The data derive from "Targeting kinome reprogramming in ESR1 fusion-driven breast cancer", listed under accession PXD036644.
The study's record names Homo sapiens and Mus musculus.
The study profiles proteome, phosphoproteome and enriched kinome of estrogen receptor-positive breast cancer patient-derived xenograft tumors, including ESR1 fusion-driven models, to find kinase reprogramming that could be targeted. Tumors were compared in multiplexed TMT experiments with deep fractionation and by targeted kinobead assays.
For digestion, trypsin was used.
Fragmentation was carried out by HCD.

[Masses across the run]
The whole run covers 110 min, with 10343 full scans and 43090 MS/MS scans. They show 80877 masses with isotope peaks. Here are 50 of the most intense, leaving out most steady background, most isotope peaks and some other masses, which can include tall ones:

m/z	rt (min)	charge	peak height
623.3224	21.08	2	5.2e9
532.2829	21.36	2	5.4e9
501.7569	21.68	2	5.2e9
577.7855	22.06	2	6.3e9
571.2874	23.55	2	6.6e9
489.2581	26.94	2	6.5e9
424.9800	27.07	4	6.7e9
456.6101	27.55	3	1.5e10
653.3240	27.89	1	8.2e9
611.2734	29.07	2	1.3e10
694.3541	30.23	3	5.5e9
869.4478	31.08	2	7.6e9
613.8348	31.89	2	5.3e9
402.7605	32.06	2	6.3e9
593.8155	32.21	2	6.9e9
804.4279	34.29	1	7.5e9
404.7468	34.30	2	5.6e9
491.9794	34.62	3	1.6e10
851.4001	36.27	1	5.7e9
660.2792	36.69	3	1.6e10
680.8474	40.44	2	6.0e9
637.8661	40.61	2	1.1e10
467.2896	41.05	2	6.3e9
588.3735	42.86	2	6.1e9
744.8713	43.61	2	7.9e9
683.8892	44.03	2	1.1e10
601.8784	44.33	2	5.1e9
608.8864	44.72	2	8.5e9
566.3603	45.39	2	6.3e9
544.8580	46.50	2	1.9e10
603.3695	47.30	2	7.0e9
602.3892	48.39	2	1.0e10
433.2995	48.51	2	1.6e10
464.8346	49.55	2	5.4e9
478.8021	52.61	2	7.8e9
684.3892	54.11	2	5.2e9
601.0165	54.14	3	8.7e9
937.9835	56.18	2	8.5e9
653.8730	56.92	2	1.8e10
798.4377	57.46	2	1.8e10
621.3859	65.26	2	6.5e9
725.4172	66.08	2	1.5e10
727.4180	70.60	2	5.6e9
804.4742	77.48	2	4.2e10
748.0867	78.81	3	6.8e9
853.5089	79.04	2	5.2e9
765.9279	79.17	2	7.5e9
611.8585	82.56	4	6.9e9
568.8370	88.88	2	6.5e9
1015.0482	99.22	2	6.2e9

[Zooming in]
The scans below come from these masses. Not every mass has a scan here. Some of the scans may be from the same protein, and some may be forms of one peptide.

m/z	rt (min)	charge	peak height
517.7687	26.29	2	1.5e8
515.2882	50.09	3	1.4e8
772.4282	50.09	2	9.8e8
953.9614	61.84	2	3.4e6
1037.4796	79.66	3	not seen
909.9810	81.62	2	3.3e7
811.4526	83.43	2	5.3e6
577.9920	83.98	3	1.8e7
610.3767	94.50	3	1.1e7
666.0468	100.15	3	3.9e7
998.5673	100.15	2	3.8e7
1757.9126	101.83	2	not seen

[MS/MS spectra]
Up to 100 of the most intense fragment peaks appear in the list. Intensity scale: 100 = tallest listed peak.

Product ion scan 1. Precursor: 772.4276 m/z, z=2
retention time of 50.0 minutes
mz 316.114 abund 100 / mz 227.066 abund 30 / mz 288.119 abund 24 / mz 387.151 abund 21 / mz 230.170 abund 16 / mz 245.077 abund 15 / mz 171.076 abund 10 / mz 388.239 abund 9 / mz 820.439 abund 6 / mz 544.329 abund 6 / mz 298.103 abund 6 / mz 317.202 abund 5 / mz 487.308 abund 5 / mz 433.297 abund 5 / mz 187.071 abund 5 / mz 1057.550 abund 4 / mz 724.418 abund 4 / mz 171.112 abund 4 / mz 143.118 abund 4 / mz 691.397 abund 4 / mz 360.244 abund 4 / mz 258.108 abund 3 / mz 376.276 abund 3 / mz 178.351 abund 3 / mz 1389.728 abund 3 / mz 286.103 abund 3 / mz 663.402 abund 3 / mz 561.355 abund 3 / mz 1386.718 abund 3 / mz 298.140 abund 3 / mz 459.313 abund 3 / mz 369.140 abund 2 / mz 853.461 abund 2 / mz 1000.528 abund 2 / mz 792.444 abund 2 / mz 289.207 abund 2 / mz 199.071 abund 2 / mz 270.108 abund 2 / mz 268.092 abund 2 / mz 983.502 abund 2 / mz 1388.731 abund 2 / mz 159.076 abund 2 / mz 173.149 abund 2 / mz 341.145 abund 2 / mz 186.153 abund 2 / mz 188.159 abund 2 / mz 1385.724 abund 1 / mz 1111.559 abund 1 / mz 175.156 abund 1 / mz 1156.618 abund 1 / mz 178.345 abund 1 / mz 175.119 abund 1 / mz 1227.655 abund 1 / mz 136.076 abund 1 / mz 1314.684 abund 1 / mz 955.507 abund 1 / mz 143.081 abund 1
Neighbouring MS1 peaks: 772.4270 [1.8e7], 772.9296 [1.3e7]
Peak labels: imm. Y at 136.08, tag ion at 230.17, a1 at 289.21, b1 at 317.20, a2 at 360.24, y1 at 376.28, b2 at 388.24, y2 at 433.30, a3 at 459.31, b3 at 487.31, b4 at 544.33, y3 at 561.36, a5 at 663.40, b5 at 691.40, y4 at 724.42, a6 at 792.44, b6 at 820.44, y5 at 853.46, a7 at 955.51, b7 at 983.50, y6 at 1000.53, y7 at 1057.55, b8 at 1111.56, y8 at 1156.62, y9 at 1227.66
Call: [+229.1629]-SAVGFEYQGK[+229.1629] [very strong]
Protein: Src substrate cortactin (CTTN, Q14247, Homo sapiens)

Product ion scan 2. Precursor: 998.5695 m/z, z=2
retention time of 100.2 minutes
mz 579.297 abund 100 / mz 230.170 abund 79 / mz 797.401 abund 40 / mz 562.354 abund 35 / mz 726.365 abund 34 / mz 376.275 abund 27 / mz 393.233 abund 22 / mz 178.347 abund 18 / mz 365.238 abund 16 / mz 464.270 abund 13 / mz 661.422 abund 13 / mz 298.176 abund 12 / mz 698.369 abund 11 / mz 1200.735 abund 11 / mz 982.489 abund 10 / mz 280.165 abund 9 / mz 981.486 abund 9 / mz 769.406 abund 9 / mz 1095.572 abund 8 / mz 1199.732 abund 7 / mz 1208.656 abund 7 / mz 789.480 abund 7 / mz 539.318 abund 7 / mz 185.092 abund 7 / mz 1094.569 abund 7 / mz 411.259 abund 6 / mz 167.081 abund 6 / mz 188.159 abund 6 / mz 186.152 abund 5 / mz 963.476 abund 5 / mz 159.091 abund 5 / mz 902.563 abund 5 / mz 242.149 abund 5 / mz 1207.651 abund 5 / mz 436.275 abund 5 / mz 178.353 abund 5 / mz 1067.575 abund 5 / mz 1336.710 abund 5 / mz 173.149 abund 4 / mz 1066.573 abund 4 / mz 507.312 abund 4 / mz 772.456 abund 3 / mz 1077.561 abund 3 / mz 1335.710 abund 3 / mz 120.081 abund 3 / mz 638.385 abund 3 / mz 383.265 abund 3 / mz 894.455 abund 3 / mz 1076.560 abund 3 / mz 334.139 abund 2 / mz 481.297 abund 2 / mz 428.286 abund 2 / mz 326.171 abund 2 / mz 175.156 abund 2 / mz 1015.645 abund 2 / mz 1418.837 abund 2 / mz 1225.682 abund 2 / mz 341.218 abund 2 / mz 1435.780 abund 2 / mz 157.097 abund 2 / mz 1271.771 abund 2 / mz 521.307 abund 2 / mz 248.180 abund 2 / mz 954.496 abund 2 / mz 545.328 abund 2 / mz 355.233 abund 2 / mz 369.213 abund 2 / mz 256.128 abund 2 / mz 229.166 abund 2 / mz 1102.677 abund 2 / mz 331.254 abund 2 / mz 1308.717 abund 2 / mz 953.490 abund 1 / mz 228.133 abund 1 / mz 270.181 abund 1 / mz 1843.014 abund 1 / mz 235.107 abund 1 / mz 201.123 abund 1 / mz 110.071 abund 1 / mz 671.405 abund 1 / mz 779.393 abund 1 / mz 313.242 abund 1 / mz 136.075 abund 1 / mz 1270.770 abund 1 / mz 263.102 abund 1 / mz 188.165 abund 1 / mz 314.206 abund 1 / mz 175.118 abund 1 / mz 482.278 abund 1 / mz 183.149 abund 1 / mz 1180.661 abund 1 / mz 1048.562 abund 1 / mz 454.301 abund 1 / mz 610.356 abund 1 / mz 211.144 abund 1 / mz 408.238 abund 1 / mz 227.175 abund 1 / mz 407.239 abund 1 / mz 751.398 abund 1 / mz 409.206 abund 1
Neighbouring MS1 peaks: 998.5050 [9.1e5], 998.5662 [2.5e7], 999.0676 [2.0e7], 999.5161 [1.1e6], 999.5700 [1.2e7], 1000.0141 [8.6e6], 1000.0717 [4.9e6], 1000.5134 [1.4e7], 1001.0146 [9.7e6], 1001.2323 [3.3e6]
Peak labels: imm. F at 120.08, imm. Y at 136.08, PS-CO internal at 157.10, imm. W at 159.09, PS-H2O internal at 167.08, PS internal at 185.09, SL internal at 201.12, LL internal at 227.18, QV internal at 228.13, tag ion at 230.17, DF-CO internal at 235.11, LQ internal at 242.15, APS internal at 256.13, DF internal at 263.10, PSL-H2O internal at 280.17, PSL internal at 298.18, SLL internal at 314.21, ADF internal at 334.14, LQV internal at 341.22, LLQ internal at 355.23, a1 at 365.24, APSL internal at 369.21, y1 at 376.28, b1 at 393.23, PSLL internal at 411.26, a2 at 436.28, LLQV internal at 454.30, b2 at 464.27, PSLLQ internal at 539.32, y2-NH3 at 545.33, y2 at 562.35, b3 at 579.30, PSLLQV internal at 638.39, y3 at 661.42, a4 at 698.37, b4 at 726.37, a5 at 769.41, y4-NH3 at 772.46, b5-H2O at 779.39, y4 at 789.48, b5 at 797.40, b6 at 894.46, y5 at 902.56, a7 at 953.49, a7 13C at 954.50, b7-H2O at 963.48, b7 at 981.49, b7 13C at 982.49, y6 at 1015.65, a8 at 1066.57, a8 13C at 1067.58, b8-H2O at 1076.56, b8-H2O 13C at 1077.56, b8 at 1094.57, b8 13C at 1095.57, y7 at 1102.68, y8 at 1199.73, y8 13C at 1200.74, b9 at 1207.65, b9 13C at 1208.66, y9 at 1270.77, y9 13C at 1271.77, b10 at 1335.71, b10 13C at 1336.71
Call: [+229.1629]-YADFAPSLLQVWK[+229.1629] [very strong]
Protein: Regulator of nonsense transcripts 2 (UPF2, Q9HAU5, Homo sapiens)

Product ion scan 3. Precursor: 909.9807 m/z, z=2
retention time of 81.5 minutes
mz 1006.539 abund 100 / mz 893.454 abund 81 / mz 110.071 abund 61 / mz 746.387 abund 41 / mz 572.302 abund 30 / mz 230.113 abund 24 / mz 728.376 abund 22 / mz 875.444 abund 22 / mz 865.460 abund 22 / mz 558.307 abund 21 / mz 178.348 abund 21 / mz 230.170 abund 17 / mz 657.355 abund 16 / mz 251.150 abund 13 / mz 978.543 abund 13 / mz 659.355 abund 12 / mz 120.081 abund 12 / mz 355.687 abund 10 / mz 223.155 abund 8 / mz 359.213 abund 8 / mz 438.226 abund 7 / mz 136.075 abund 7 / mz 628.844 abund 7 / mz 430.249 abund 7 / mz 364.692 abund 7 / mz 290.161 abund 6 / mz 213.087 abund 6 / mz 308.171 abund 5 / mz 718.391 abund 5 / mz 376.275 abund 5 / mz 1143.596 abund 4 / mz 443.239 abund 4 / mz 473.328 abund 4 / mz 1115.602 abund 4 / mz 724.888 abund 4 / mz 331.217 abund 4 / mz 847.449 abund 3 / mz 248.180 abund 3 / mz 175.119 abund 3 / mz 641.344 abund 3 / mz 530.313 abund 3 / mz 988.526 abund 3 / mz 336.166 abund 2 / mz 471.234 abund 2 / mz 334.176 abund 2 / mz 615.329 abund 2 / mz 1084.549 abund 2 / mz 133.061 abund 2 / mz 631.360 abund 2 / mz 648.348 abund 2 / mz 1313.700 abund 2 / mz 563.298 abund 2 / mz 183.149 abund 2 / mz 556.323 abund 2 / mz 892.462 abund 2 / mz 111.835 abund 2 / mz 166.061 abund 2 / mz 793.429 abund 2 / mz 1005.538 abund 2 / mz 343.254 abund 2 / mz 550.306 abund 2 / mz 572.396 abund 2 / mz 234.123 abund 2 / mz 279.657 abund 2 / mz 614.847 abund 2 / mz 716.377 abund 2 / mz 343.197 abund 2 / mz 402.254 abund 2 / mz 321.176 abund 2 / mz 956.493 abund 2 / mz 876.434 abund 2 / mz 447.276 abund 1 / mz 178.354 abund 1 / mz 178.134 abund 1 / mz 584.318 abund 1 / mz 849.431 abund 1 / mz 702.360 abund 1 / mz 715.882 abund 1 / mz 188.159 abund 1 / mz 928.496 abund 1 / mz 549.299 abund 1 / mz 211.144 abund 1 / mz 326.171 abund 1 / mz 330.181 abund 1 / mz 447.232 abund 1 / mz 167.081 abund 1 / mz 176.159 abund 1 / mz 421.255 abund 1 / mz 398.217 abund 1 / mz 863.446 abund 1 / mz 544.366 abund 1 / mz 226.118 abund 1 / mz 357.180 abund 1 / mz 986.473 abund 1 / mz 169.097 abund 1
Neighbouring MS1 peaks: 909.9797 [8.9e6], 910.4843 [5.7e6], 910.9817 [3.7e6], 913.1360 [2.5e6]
Peak labels: imm. H at 110.07, imm. F at 120.08, y1 at 133.06, imm. Y at 136.08, LP-CO internal at 183.15, LP internal at 211.14, y2-NH3 at 213.09, LH-CO internal at 223.16, y2 at 230.11, tag ion at 230.17, LH internal at 251.15, HLG internal at 308.17, y3-NH3 at 326.17, a1 at 331.22, LGY internal at 334.18, y3 at 343.20, b1 at 359.21, FLH internal at 398.22, a2 at 402.25, LHLG internal at 421.26, b2 at 430.25, HLGY internal at 471.23, a3 at 530.31, b3 at 558.31, b8-H2O 2+ at 563.30, b8 2+ at 572.30, b9 2+ at 628.84, a4 at 631.36, b4-H2O at 641.34, b10-H2O 2+ at 648.35, b10 2+ at 657.36, b4 at 659.36, a5 at 718.39, b5-H2O at 728.38, b5 at 746.39, a6 at 865.46, b6-H2O at 875.44, b6-NH3 at 876.43, b6 at 893.45, a7 at 978.54, b7-H2O at 988.53, b7 at 1006.54, a8 at 1115.60, b8 at 1143.60, b10 at 1313.70
Call: [+229.1629]-EAQTSFLHLGYLPN [very strong]
Protein: ATP-dependent RNA helicase DDX1 (DDX1, Q92499, Homo sapiens)

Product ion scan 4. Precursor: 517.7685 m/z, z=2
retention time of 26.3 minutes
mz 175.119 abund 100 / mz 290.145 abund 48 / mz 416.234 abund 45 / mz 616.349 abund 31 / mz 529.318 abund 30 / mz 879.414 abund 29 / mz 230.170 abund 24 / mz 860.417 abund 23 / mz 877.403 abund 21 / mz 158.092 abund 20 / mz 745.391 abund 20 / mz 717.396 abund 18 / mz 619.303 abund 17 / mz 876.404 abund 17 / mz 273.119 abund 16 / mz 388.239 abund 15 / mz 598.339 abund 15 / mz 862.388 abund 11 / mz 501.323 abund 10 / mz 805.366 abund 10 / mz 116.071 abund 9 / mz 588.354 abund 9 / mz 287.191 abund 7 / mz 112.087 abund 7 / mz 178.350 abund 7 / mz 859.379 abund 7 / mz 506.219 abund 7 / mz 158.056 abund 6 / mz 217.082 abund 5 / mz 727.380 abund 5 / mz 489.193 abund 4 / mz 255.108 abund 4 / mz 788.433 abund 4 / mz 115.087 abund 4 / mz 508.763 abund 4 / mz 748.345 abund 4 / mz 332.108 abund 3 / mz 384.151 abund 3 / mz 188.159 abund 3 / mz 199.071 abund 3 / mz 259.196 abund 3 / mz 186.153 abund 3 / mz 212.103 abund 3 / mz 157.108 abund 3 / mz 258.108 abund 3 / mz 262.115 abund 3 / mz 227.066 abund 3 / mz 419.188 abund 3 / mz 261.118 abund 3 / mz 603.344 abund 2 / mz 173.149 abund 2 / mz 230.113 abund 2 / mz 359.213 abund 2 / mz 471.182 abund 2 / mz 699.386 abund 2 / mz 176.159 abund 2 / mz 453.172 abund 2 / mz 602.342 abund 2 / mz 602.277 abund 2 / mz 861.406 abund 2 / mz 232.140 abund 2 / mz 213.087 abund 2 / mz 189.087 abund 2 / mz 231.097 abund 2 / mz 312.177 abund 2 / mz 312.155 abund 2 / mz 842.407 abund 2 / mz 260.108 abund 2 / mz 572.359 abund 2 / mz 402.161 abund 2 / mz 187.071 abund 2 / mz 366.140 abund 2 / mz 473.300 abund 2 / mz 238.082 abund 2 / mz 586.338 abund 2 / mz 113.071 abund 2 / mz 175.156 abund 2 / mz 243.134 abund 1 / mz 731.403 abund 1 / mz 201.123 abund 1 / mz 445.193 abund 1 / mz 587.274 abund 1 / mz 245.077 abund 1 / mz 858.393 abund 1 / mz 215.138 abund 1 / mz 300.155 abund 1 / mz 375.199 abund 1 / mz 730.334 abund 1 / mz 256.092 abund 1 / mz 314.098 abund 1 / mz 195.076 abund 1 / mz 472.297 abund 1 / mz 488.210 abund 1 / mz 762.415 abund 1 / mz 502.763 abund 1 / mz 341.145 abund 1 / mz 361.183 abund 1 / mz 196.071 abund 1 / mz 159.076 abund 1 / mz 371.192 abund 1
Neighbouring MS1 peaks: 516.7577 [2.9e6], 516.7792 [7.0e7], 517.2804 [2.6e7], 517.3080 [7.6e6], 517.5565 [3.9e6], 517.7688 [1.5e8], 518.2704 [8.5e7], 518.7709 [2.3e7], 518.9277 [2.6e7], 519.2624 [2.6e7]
Peak labels: imm. R-NH3 at 112.09, y1-H2O at 157.11, y1-NH3 at 158.09, y1 at 175.12, SE-CO internal at 189.09, SE-H2O internal at 199.07, LS internal at 201.12, EL-CO internal at 215.14, SE internal at 217.08, ED-H2O internal at 227.07, tag ion at 230.17, EL internal at 243.13, ED internal at 245.08, a1 at 259.20, y2-NH3 at 273.12, b1 at 287.19, y2 at 290.15, SED-H2O internal at 314.10, SED internal at 332.11, a2 at 388.24, y3-NH3 at 402.16, b2 at 416.23, y3 at 419.19, LSED internal at 445.19, y4-H2O at 488.21, y4-NH3 at 489.19, a3 at 501.32, y4 at 506.22, precursor-H2O 2+ at 508.76, b3 at 529.32, a4 at 588.35, b4-H2O at 598.34, y5-NH3 at 602.28, b4 at 616.35, y5 at 619.30, a5 at 717.40, b5-H2O at 727.38, y6-H2O at 730.33, b5 at 745.39, y6 at 748.35, b6-H2O at 842.41, b6 at 860.42
Call: [+229.1629]-GELSEDR [very strong]
Protein: Regulator of nonsense transcripts 2 (UPF2, Q9HAU5, Homo sapiens)

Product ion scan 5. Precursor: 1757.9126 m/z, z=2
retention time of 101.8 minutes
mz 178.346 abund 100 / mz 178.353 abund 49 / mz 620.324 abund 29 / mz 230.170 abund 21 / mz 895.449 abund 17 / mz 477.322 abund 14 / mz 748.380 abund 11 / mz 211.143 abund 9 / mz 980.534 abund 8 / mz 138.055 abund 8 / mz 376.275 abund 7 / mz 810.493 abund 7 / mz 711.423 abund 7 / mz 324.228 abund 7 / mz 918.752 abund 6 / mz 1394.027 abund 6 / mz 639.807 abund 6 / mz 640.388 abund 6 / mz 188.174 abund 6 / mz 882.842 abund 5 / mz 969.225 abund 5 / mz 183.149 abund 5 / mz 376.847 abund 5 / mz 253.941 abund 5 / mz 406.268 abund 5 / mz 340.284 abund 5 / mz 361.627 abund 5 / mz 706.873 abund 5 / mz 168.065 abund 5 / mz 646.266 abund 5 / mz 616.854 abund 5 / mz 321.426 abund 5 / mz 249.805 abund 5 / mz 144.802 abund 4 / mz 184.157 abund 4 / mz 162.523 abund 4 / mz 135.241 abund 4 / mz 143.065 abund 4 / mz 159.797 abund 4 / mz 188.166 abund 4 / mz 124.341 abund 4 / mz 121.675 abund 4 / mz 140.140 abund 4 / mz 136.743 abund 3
Peak labels: tag ion at 230.17, LPL internal at 324.23, y1 at 376.28, a2 at 406.27, y2 at 477.32, b4 at 620.32, y3 at 640.39, y4 at 711.42, b5 at 748.38, y5 at 810.49, b6 at 895.45
Call: [+229.1629]-GFADQFLYEYSSNYGQAPLPLLVAYTK[+229.1629] via the M+1 peak [weak] / [+229.1629]-GFADQFLYEYSSN[+0.9840]YGQAPLPLLVAYTK[+229.1629] [very weak] / [+229.1629]-GFADQFLYEYSSNYGQ[+0.9840]APLPLLVAYTK[+229.1629] [very weak]
The extra dalton could be deamidation or an isotope peak.
Protein: Vitamin D-binding protein (Gc, P21614, Mus musculus)

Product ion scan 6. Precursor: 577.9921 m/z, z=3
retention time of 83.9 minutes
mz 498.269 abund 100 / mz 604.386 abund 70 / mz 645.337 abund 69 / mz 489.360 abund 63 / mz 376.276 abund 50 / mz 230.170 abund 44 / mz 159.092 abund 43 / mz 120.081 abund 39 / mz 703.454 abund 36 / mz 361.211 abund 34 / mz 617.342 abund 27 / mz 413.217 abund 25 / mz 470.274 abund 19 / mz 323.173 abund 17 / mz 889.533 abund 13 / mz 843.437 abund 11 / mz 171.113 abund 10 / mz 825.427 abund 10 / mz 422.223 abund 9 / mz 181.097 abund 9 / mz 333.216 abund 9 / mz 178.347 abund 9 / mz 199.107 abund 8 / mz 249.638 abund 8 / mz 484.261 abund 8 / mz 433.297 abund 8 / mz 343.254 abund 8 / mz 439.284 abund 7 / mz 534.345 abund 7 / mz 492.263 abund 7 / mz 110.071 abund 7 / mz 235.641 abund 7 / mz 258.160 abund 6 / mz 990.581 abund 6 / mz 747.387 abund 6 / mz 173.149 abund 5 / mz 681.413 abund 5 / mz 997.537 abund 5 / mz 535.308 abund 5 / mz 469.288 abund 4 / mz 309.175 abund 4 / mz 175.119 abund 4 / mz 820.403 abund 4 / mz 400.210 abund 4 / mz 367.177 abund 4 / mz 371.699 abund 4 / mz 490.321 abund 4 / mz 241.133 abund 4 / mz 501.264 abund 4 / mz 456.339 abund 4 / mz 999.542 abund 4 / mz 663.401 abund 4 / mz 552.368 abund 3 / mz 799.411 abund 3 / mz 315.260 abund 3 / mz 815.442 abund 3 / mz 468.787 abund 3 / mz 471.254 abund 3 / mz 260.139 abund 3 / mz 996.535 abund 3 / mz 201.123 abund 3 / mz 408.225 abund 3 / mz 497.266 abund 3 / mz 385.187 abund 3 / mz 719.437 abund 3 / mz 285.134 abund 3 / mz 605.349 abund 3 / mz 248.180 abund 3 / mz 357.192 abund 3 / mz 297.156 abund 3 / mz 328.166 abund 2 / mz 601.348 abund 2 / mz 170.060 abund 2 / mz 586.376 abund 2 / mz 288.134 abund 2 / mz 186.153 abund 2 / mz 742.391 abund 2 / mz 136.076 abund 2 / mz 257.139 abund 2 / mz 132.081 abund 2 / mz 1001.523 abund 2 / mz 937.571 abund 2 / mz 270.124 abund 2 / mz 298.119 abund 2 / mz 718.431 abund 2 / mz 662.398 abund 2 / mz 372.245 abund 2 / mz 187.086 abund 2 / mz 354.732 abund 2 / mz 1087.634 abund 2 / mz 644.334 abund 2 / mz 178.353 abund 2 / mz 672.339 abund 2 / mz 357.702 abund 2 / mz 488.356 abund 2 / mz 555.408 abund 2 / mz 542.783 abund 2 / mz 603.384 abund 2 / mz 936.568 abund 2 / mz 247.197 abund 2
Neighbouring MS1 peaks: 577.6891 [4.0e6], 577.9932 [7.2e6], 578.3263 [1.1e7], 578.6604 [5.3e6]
Peak labels: imm. H at 110.07, imm. F at 120.08, imm. W at 159.09, PT-CO internal at 171.11, PT-H2O internal at 181.10, PT internal at 199.11, tag ion at 230.17, b2 2+ at 249.64, HF-CO internal at 257.14, TW-CO internal at 260.14, TW-H2O internal at 270.12, HF internal at 285.13, TW internal at 288.13, b3 2+ at 323.17, a1 at 333.22, b1 at 361.21, PTW-H2O internal at 367.18, b4 2+ at 371.70, y1 at 376.28, PTW internal at 385.19, b5-H2O 2+ at 413.22, b5 2+ at 422.22, a2 at 470.27, y2 at 489.36, b2 at 498.27, y3-H2O at 586.38, y3 at 604.39, a3 at 617.34, b3 at 645.34, y4 at 703.45, b4 at 742.39, a5 at 815.44, b5-H2O at 825.43, b5 at 843.44, y5 at 889.53, y6 at 990.58, y7 at 1087.63
Call: [+229.1629]-MHFPTWVDLK[+229.1629] [very strong]
Protein: ATP-dependent RNA helicase DDX1 (DDX1, Q92499, Homo sapiens)

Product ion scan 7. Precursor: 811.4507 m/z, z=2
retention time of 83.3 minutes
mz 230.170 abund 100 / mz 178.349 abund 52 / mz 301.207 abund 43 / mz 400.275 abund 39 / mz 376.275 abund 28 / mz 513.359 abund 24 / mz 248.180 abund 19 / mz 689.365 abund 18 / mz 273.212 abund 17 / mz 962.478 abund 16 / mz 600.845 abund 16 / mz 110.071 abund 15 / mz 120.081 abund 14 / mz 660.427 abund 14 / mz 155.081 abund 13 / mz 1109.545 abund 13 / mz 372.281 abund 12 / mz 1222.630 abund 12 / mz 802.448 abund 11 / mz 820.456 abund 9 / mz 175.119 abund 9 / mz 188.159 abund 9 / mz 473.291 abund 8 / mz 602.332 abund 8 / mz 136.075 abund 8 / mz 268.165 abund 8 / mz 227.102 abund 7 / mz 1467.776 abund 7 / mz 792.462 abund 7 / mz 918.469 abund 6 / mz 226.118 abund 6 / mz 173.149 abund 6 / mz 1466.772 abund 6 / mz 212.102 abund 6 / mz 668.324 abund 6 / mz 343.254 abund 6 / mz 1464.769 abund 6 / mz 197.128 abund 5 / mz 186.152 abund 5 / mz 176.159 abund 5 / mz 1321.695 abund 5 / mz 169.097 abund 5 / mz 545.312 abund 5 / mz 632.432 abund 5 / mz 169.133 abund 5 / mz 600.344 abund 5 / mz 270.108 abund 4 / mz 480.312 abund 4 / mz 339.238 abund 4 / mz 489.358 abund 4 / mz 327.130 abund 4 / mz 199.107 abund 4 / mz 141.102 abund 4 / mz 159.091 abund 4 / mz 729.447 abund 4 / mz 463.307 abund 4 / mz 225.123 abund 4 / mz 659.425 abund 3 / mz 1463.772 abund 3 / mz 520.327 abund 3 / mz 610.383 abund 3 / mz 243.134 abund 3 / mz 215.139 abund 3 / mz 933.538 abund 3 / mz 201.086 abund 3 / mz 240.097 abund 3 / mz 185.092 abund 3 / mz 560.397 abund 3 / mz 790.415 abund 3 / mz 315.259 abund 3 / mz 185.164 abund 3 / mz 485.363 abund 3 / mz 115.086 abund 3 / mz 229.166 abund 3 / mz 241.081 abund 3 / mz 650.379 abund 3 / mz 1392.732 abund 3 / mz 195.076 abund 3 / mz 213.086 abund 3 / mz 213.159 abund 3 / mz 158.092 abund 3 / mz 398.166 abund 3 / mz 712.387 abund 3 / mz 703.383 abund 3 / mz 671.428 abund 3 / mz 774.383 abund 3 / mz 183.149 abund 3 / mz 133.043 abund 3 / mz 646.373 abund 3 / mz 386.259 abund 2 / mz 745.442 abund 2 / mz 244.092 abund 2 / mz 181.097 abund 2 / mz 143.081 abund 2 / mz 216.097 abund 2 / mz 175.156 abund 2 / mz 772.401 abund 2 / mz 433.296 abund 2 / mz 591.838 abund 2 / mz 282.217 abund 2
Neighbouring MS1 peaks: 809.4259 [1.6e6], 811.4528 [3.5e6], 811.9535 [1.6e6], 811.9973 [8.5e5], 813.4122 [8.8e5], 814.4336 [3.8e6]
Peak labels: imm. F at 120.08, imm. C(cam) at 133.04, tag ion at 230.17, a1 at 273.21, b1 at 301.21, a2 at 372.28, y1 at 376.28, b2 at 400.28, y2 at 473.29, a3 at 485.36, b3 at 513.36, y3 at 602.33, a4 at 632.43, b4 at 660.43, y4 at 689.37, a5 at 792.46, y5 at 802.45, b5 at 820.46, b6 at 933.54, y6 at 962.48, y7 at 1109.55, y8 at 1222.63, y9 at 1321.70
Call: [+229.1629]-AVLFC[+57.0215]LSED[-18.0106]K[+229.1629] [strong]
Protein: Cofilin-1 (CFL1, P23528, Homo sapiens)

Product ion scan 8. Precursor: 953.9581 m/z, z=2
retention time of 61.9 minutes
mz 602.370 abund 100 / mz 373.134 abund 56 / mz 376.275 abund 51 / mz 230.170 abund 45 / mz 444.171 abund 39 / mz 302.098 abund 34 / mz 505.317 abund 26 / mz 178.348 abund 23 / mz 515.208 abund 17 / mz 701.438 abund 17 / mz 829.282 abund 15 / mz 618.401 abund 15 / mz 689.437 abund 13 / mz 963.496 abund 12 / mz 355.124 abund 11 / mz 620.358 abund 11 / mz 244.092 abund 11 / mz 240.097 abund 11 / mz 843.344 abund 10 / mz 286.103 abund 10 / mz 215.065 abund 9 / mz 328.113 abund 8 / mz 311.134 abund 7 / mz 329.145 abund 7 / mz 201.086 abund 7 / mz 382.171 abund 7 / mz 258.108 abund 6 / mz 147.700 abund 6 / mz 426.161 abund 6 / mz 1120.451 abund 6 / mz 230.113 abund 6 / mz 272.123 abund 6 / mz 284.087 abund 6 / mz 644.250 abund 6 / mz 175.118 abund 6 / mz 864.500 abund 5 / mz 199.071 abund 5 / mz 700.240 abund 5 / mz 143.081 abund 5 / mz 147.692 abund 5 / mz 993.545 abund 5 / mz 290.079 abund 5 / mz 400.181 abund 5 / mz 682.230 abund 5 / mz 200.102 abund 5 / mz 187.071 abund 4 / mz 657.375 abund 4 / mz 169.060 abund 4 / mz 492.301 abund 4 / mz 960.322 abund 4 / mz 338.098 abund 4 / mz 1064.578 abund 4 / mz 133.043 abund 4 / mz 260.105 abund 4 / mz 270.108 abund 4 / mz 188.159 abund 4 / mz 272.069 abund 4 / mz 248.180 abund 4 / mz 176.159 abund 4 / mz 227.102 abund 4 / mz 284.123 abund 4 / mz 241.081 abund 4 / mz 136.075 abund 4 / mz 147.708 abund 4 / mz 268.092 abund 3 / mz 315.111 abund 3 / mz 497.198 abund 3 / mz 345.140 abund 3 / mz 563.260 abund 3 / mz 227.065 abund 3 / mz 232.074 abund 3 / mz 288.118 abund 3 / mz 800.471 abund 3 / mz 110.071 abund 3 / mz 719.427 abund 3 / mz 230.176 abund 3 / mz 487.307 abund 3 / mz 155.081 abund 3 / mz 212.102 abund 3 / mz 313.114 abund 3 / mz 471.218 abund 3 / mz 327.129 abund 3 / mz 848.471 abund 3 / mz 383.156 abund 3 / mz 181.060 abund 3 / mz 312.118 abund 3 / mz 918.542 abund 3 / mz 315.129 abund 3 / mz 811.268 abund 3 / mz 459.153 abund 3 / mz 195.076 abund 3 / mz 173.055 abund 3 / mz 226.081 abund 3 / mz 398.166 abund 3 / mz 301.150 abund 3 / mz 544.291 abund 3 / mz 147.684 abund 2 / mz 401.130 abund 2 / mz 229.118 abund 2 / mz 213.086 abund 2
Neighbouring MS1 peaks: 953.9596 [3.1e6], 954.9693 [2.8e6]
Peak labels: imm. Y at 136.08, AA internal at 143.08, b2-H2O at 169.06, GD internal at 173.06, b2 at 187.07, QA internal at 200.10, AE internal at 201.09, PE internal at 227.10, EQ-CO internal at 230.11, tag ion at 230.17, EQ-H2O internal at 240.10, GDA internal at 244.09, EQ internal at 258.11, AAE internal at 272.12, b3-H2O at 284.09, b3 at 302.10, AEQ-H2O internal at 311.13, GDAA internal at 315.13, AEQ internal at 329.15, a4 at 345.14, b4-H2O at 355.12, b4 at 373.13, y1 at 376.28, AAEQ internal at 400.18, b5-H2O at 426.16, b5 at 444.17, y2-H2O at 487.31, b6-H2O at 497.20, y2 at 505.32, b6 at 515.21, y3 at 602.37, b7 at 644.25, y4 at 701.44, b9 at 843.34, y5 at 864.50, y6 at 993.55, y7 at 1064.58
Call: [+42.0106]-SGDAAAEQAAEYVPEK[+229.1629] [strong]
Protein: Cleavage stimulation factor subunit 3 (Cstf3, Q99LI7, Mus musculus)

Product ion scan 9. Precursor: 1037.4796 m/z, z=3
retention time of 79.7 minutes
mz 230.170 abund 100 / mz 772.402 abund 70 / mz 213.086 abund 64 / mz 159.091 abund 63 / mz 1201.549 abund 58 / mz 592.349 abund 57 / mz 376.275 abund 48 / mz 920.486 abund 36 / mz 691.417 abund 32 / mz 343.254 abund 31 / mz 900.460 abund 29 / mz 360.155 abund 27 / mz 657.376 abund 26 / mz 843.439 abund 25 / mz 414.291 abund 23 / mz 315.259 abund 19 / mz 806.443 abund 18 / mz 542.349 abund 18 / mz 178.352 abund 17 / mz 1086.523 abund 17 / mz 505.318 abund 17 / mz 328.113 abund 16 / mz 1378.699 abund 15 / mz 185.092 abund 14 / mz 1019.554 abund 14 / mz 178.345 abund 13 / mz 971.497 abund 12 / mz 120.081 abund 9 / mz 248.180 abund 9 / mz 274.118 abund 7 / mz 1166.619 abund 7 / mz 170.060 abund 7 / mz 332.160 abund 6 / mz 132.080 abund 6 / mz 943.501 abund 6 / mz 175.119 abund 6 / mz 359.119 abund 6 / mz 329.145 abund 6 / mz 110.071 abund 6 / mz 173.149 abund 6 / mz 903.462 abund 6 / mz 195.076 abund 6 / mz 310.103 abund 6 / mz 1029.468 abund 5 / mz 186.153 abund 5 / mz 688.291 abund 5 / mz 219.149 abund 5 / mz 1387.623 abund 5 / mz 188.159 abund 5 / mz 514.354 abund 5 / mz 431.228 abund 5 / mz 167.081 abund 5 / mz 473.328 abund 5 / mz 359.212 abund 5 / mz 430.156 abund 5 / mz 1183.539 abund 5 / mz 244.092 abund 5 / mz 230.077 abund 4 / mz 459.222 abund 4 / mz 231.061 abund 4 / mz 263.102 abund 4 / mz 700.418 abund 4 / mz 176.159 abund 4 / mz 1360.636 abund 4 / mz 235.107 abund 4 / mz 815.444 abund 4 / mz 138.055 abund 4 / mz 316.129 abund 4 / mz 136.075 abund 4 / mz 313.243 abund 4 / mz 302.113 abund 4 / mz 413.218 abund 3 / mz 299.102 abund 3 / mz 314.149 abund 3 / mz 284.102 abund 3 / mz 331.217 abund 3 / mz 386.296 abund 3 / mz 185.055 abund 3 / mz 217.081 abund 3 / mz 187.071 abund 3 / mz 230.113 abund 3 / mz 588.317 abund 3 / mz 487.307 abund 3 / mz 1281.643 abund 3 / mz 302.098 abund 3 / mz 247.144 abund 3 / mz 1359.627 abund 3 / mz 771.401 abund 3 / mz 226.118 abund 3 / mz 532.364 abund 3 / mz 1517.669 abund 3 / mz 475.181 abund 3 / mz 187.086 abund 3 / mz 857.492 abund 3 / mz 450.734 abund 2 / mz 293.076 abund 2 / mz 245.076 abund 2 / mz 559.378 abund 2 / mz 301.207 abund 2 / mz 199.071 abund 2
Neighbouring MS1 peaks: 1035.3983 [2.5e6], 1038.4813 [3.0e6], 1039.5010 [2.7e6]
Peak labels: imm. F at 120.08, imm. W at 159.09, DP-CO internal at 185.09, DA internal at 187.07, TD-H2O internal at 199.07, DP internal at 213.09, TD internal at 217.08, FV-CO internal at 219.15, ND internal at 230.08, tag ion at 230.17, DD internal at 231.06, DF-CO internal at 235.11, QD internal at 244.09, FV internal at 247.14, DF internal at 263.10, DW-CO internal at 274.12, DDA internal at 302.10, DW internal at 302.11, a1 at 315.26, WE internal at 316.13, DPD internal at 328.11, VND internal at 329.15, b1 at 343.25, QDD internal at 359.12, PDF internal at 360.16, y1 at 376.28, a2 at 386.30, b2 at 414.29, AQDD internal at 430.16, PDFV internal at 459.22, DPDF internal at 475.18, y2-H2O at 487.31, y2 at 505.32, a3 at 514.35, b3 at 542.35, y3 at 592.35, b4 at 657.38, PDFVND internal at 688.29, y4 at 691.42, b5 at 772.40, y5 at 806.44, a6 at 815.44, b6 at 843.44, b7 at 900.46, y6-NH3 at 903.46, y6 at 920.49, a8 at 943.50, b8 at 971.50, y7 at 1019.55, b9 at 1086.52, y8 at 1166.62, b10-H2O at 1183.54, b10 at 1201.55, y9 at 1281.64, a11 at 1359.63, a11 13C at 1360.64, y10 at 1378.70, b11 at 1387.62
Call: [+229.1629]-IAQDDAGADDWETDPDFVNDVSEK[+229.1629] [very strong]
Protein: Src substrate cortactin (CTTN, Q14247, Homo sapiens)

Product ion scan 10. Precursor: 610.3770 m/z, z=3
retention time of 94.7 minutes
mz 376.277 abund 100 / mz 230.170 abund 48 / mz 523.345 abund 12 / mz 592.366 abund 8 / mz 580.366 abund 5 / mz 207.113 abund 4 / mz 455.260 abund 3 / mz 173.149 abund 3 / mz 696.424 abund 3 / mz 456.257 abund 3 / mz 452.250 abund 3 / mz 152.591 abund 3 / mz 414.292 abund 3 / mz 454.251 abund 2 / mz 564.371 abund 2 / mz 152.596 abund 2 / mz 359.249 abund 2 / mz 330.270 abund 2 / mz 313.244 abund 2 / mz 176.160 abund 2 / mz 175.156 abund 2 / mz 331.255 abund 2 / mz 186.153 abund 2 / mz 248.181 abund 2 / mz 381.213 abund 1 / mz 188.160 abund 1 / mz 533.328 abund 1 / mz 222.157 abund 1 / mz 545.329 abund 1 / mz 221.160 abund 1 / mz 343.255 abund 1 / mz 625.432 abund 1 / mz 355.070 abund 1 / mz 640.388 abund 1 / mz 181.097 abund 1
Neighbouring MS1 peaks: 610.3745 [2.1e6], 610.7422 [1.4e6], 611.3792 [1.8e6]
Peak labels: -
Call: not identified

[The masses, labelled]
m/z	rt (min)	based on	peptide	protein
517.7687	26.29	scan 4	[+229.1629]-GELSEDR	UPF2
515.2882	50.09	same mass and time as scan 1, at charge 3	[+229.1629]-SAVGFEYQGK[+229.1629]	CTTN
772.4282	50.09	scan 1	[+229.1629]-SAVGFEYQGK[+229.1629]	CTTN
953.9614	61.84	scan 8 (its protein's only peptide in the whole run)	[+42.0106]-SGDAAAEQAAEYVPEK[+229.1629]	Cstf3 (rests on one peptide)
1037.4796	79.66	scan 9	[+229.1629]-IAQDDAGADDWETDPDFVNDVSEK[+229.1629]	CTTN
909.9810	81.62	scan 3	[+229.1629]-EAQTSFLHLGYLPN	DDX1
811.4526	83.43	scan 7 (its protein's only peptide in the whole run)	[+229.1629]-AVLFC[+57.0215]LSED[-18.0106]K[+229.1629]	CFL1 (rests on one peptide)
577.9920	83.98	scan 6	[+229.1629]-MHFPTWVDLK[+229.1629]	DDX1
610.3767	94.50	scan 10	unlabelled	-
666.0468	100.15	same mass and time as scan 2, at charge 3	[+229.1629]-YADFAPSLLQVWK[+229.1629]	UPF2
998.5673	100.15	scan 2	[+229.1629]-YADFAPSLLQVWK[+229.1629]	UPF2
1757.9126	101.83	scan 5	[+229.1629]-GFADQFLYEYSSNYGQAPLPLLVAYTK[+229.1629] via the M+1 peak (uncertain)	Gc

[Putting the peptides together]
- Scans 1 and 9: 2 peptides of Src substrate cortactin (CTTN, Q14247, Homo sapiens). These scans cover residues 12-35 and 135-144 of its 550 residues.
- Scans 2 and 4: 2 peptides of Regulator of nonsense transcripts 2 (UPF2, Q9HAU5, Homo sapiens). These scans cover residues 233-245 and 389-395 of its 1272 residues.
- Scans 3 and 6: 2 peptides of ATP-dependent RNA helicase DDX1 (DDX1, Q92499, Homo sapiens). These scans cover residues 423-432 and 721-734 of its 740 residues.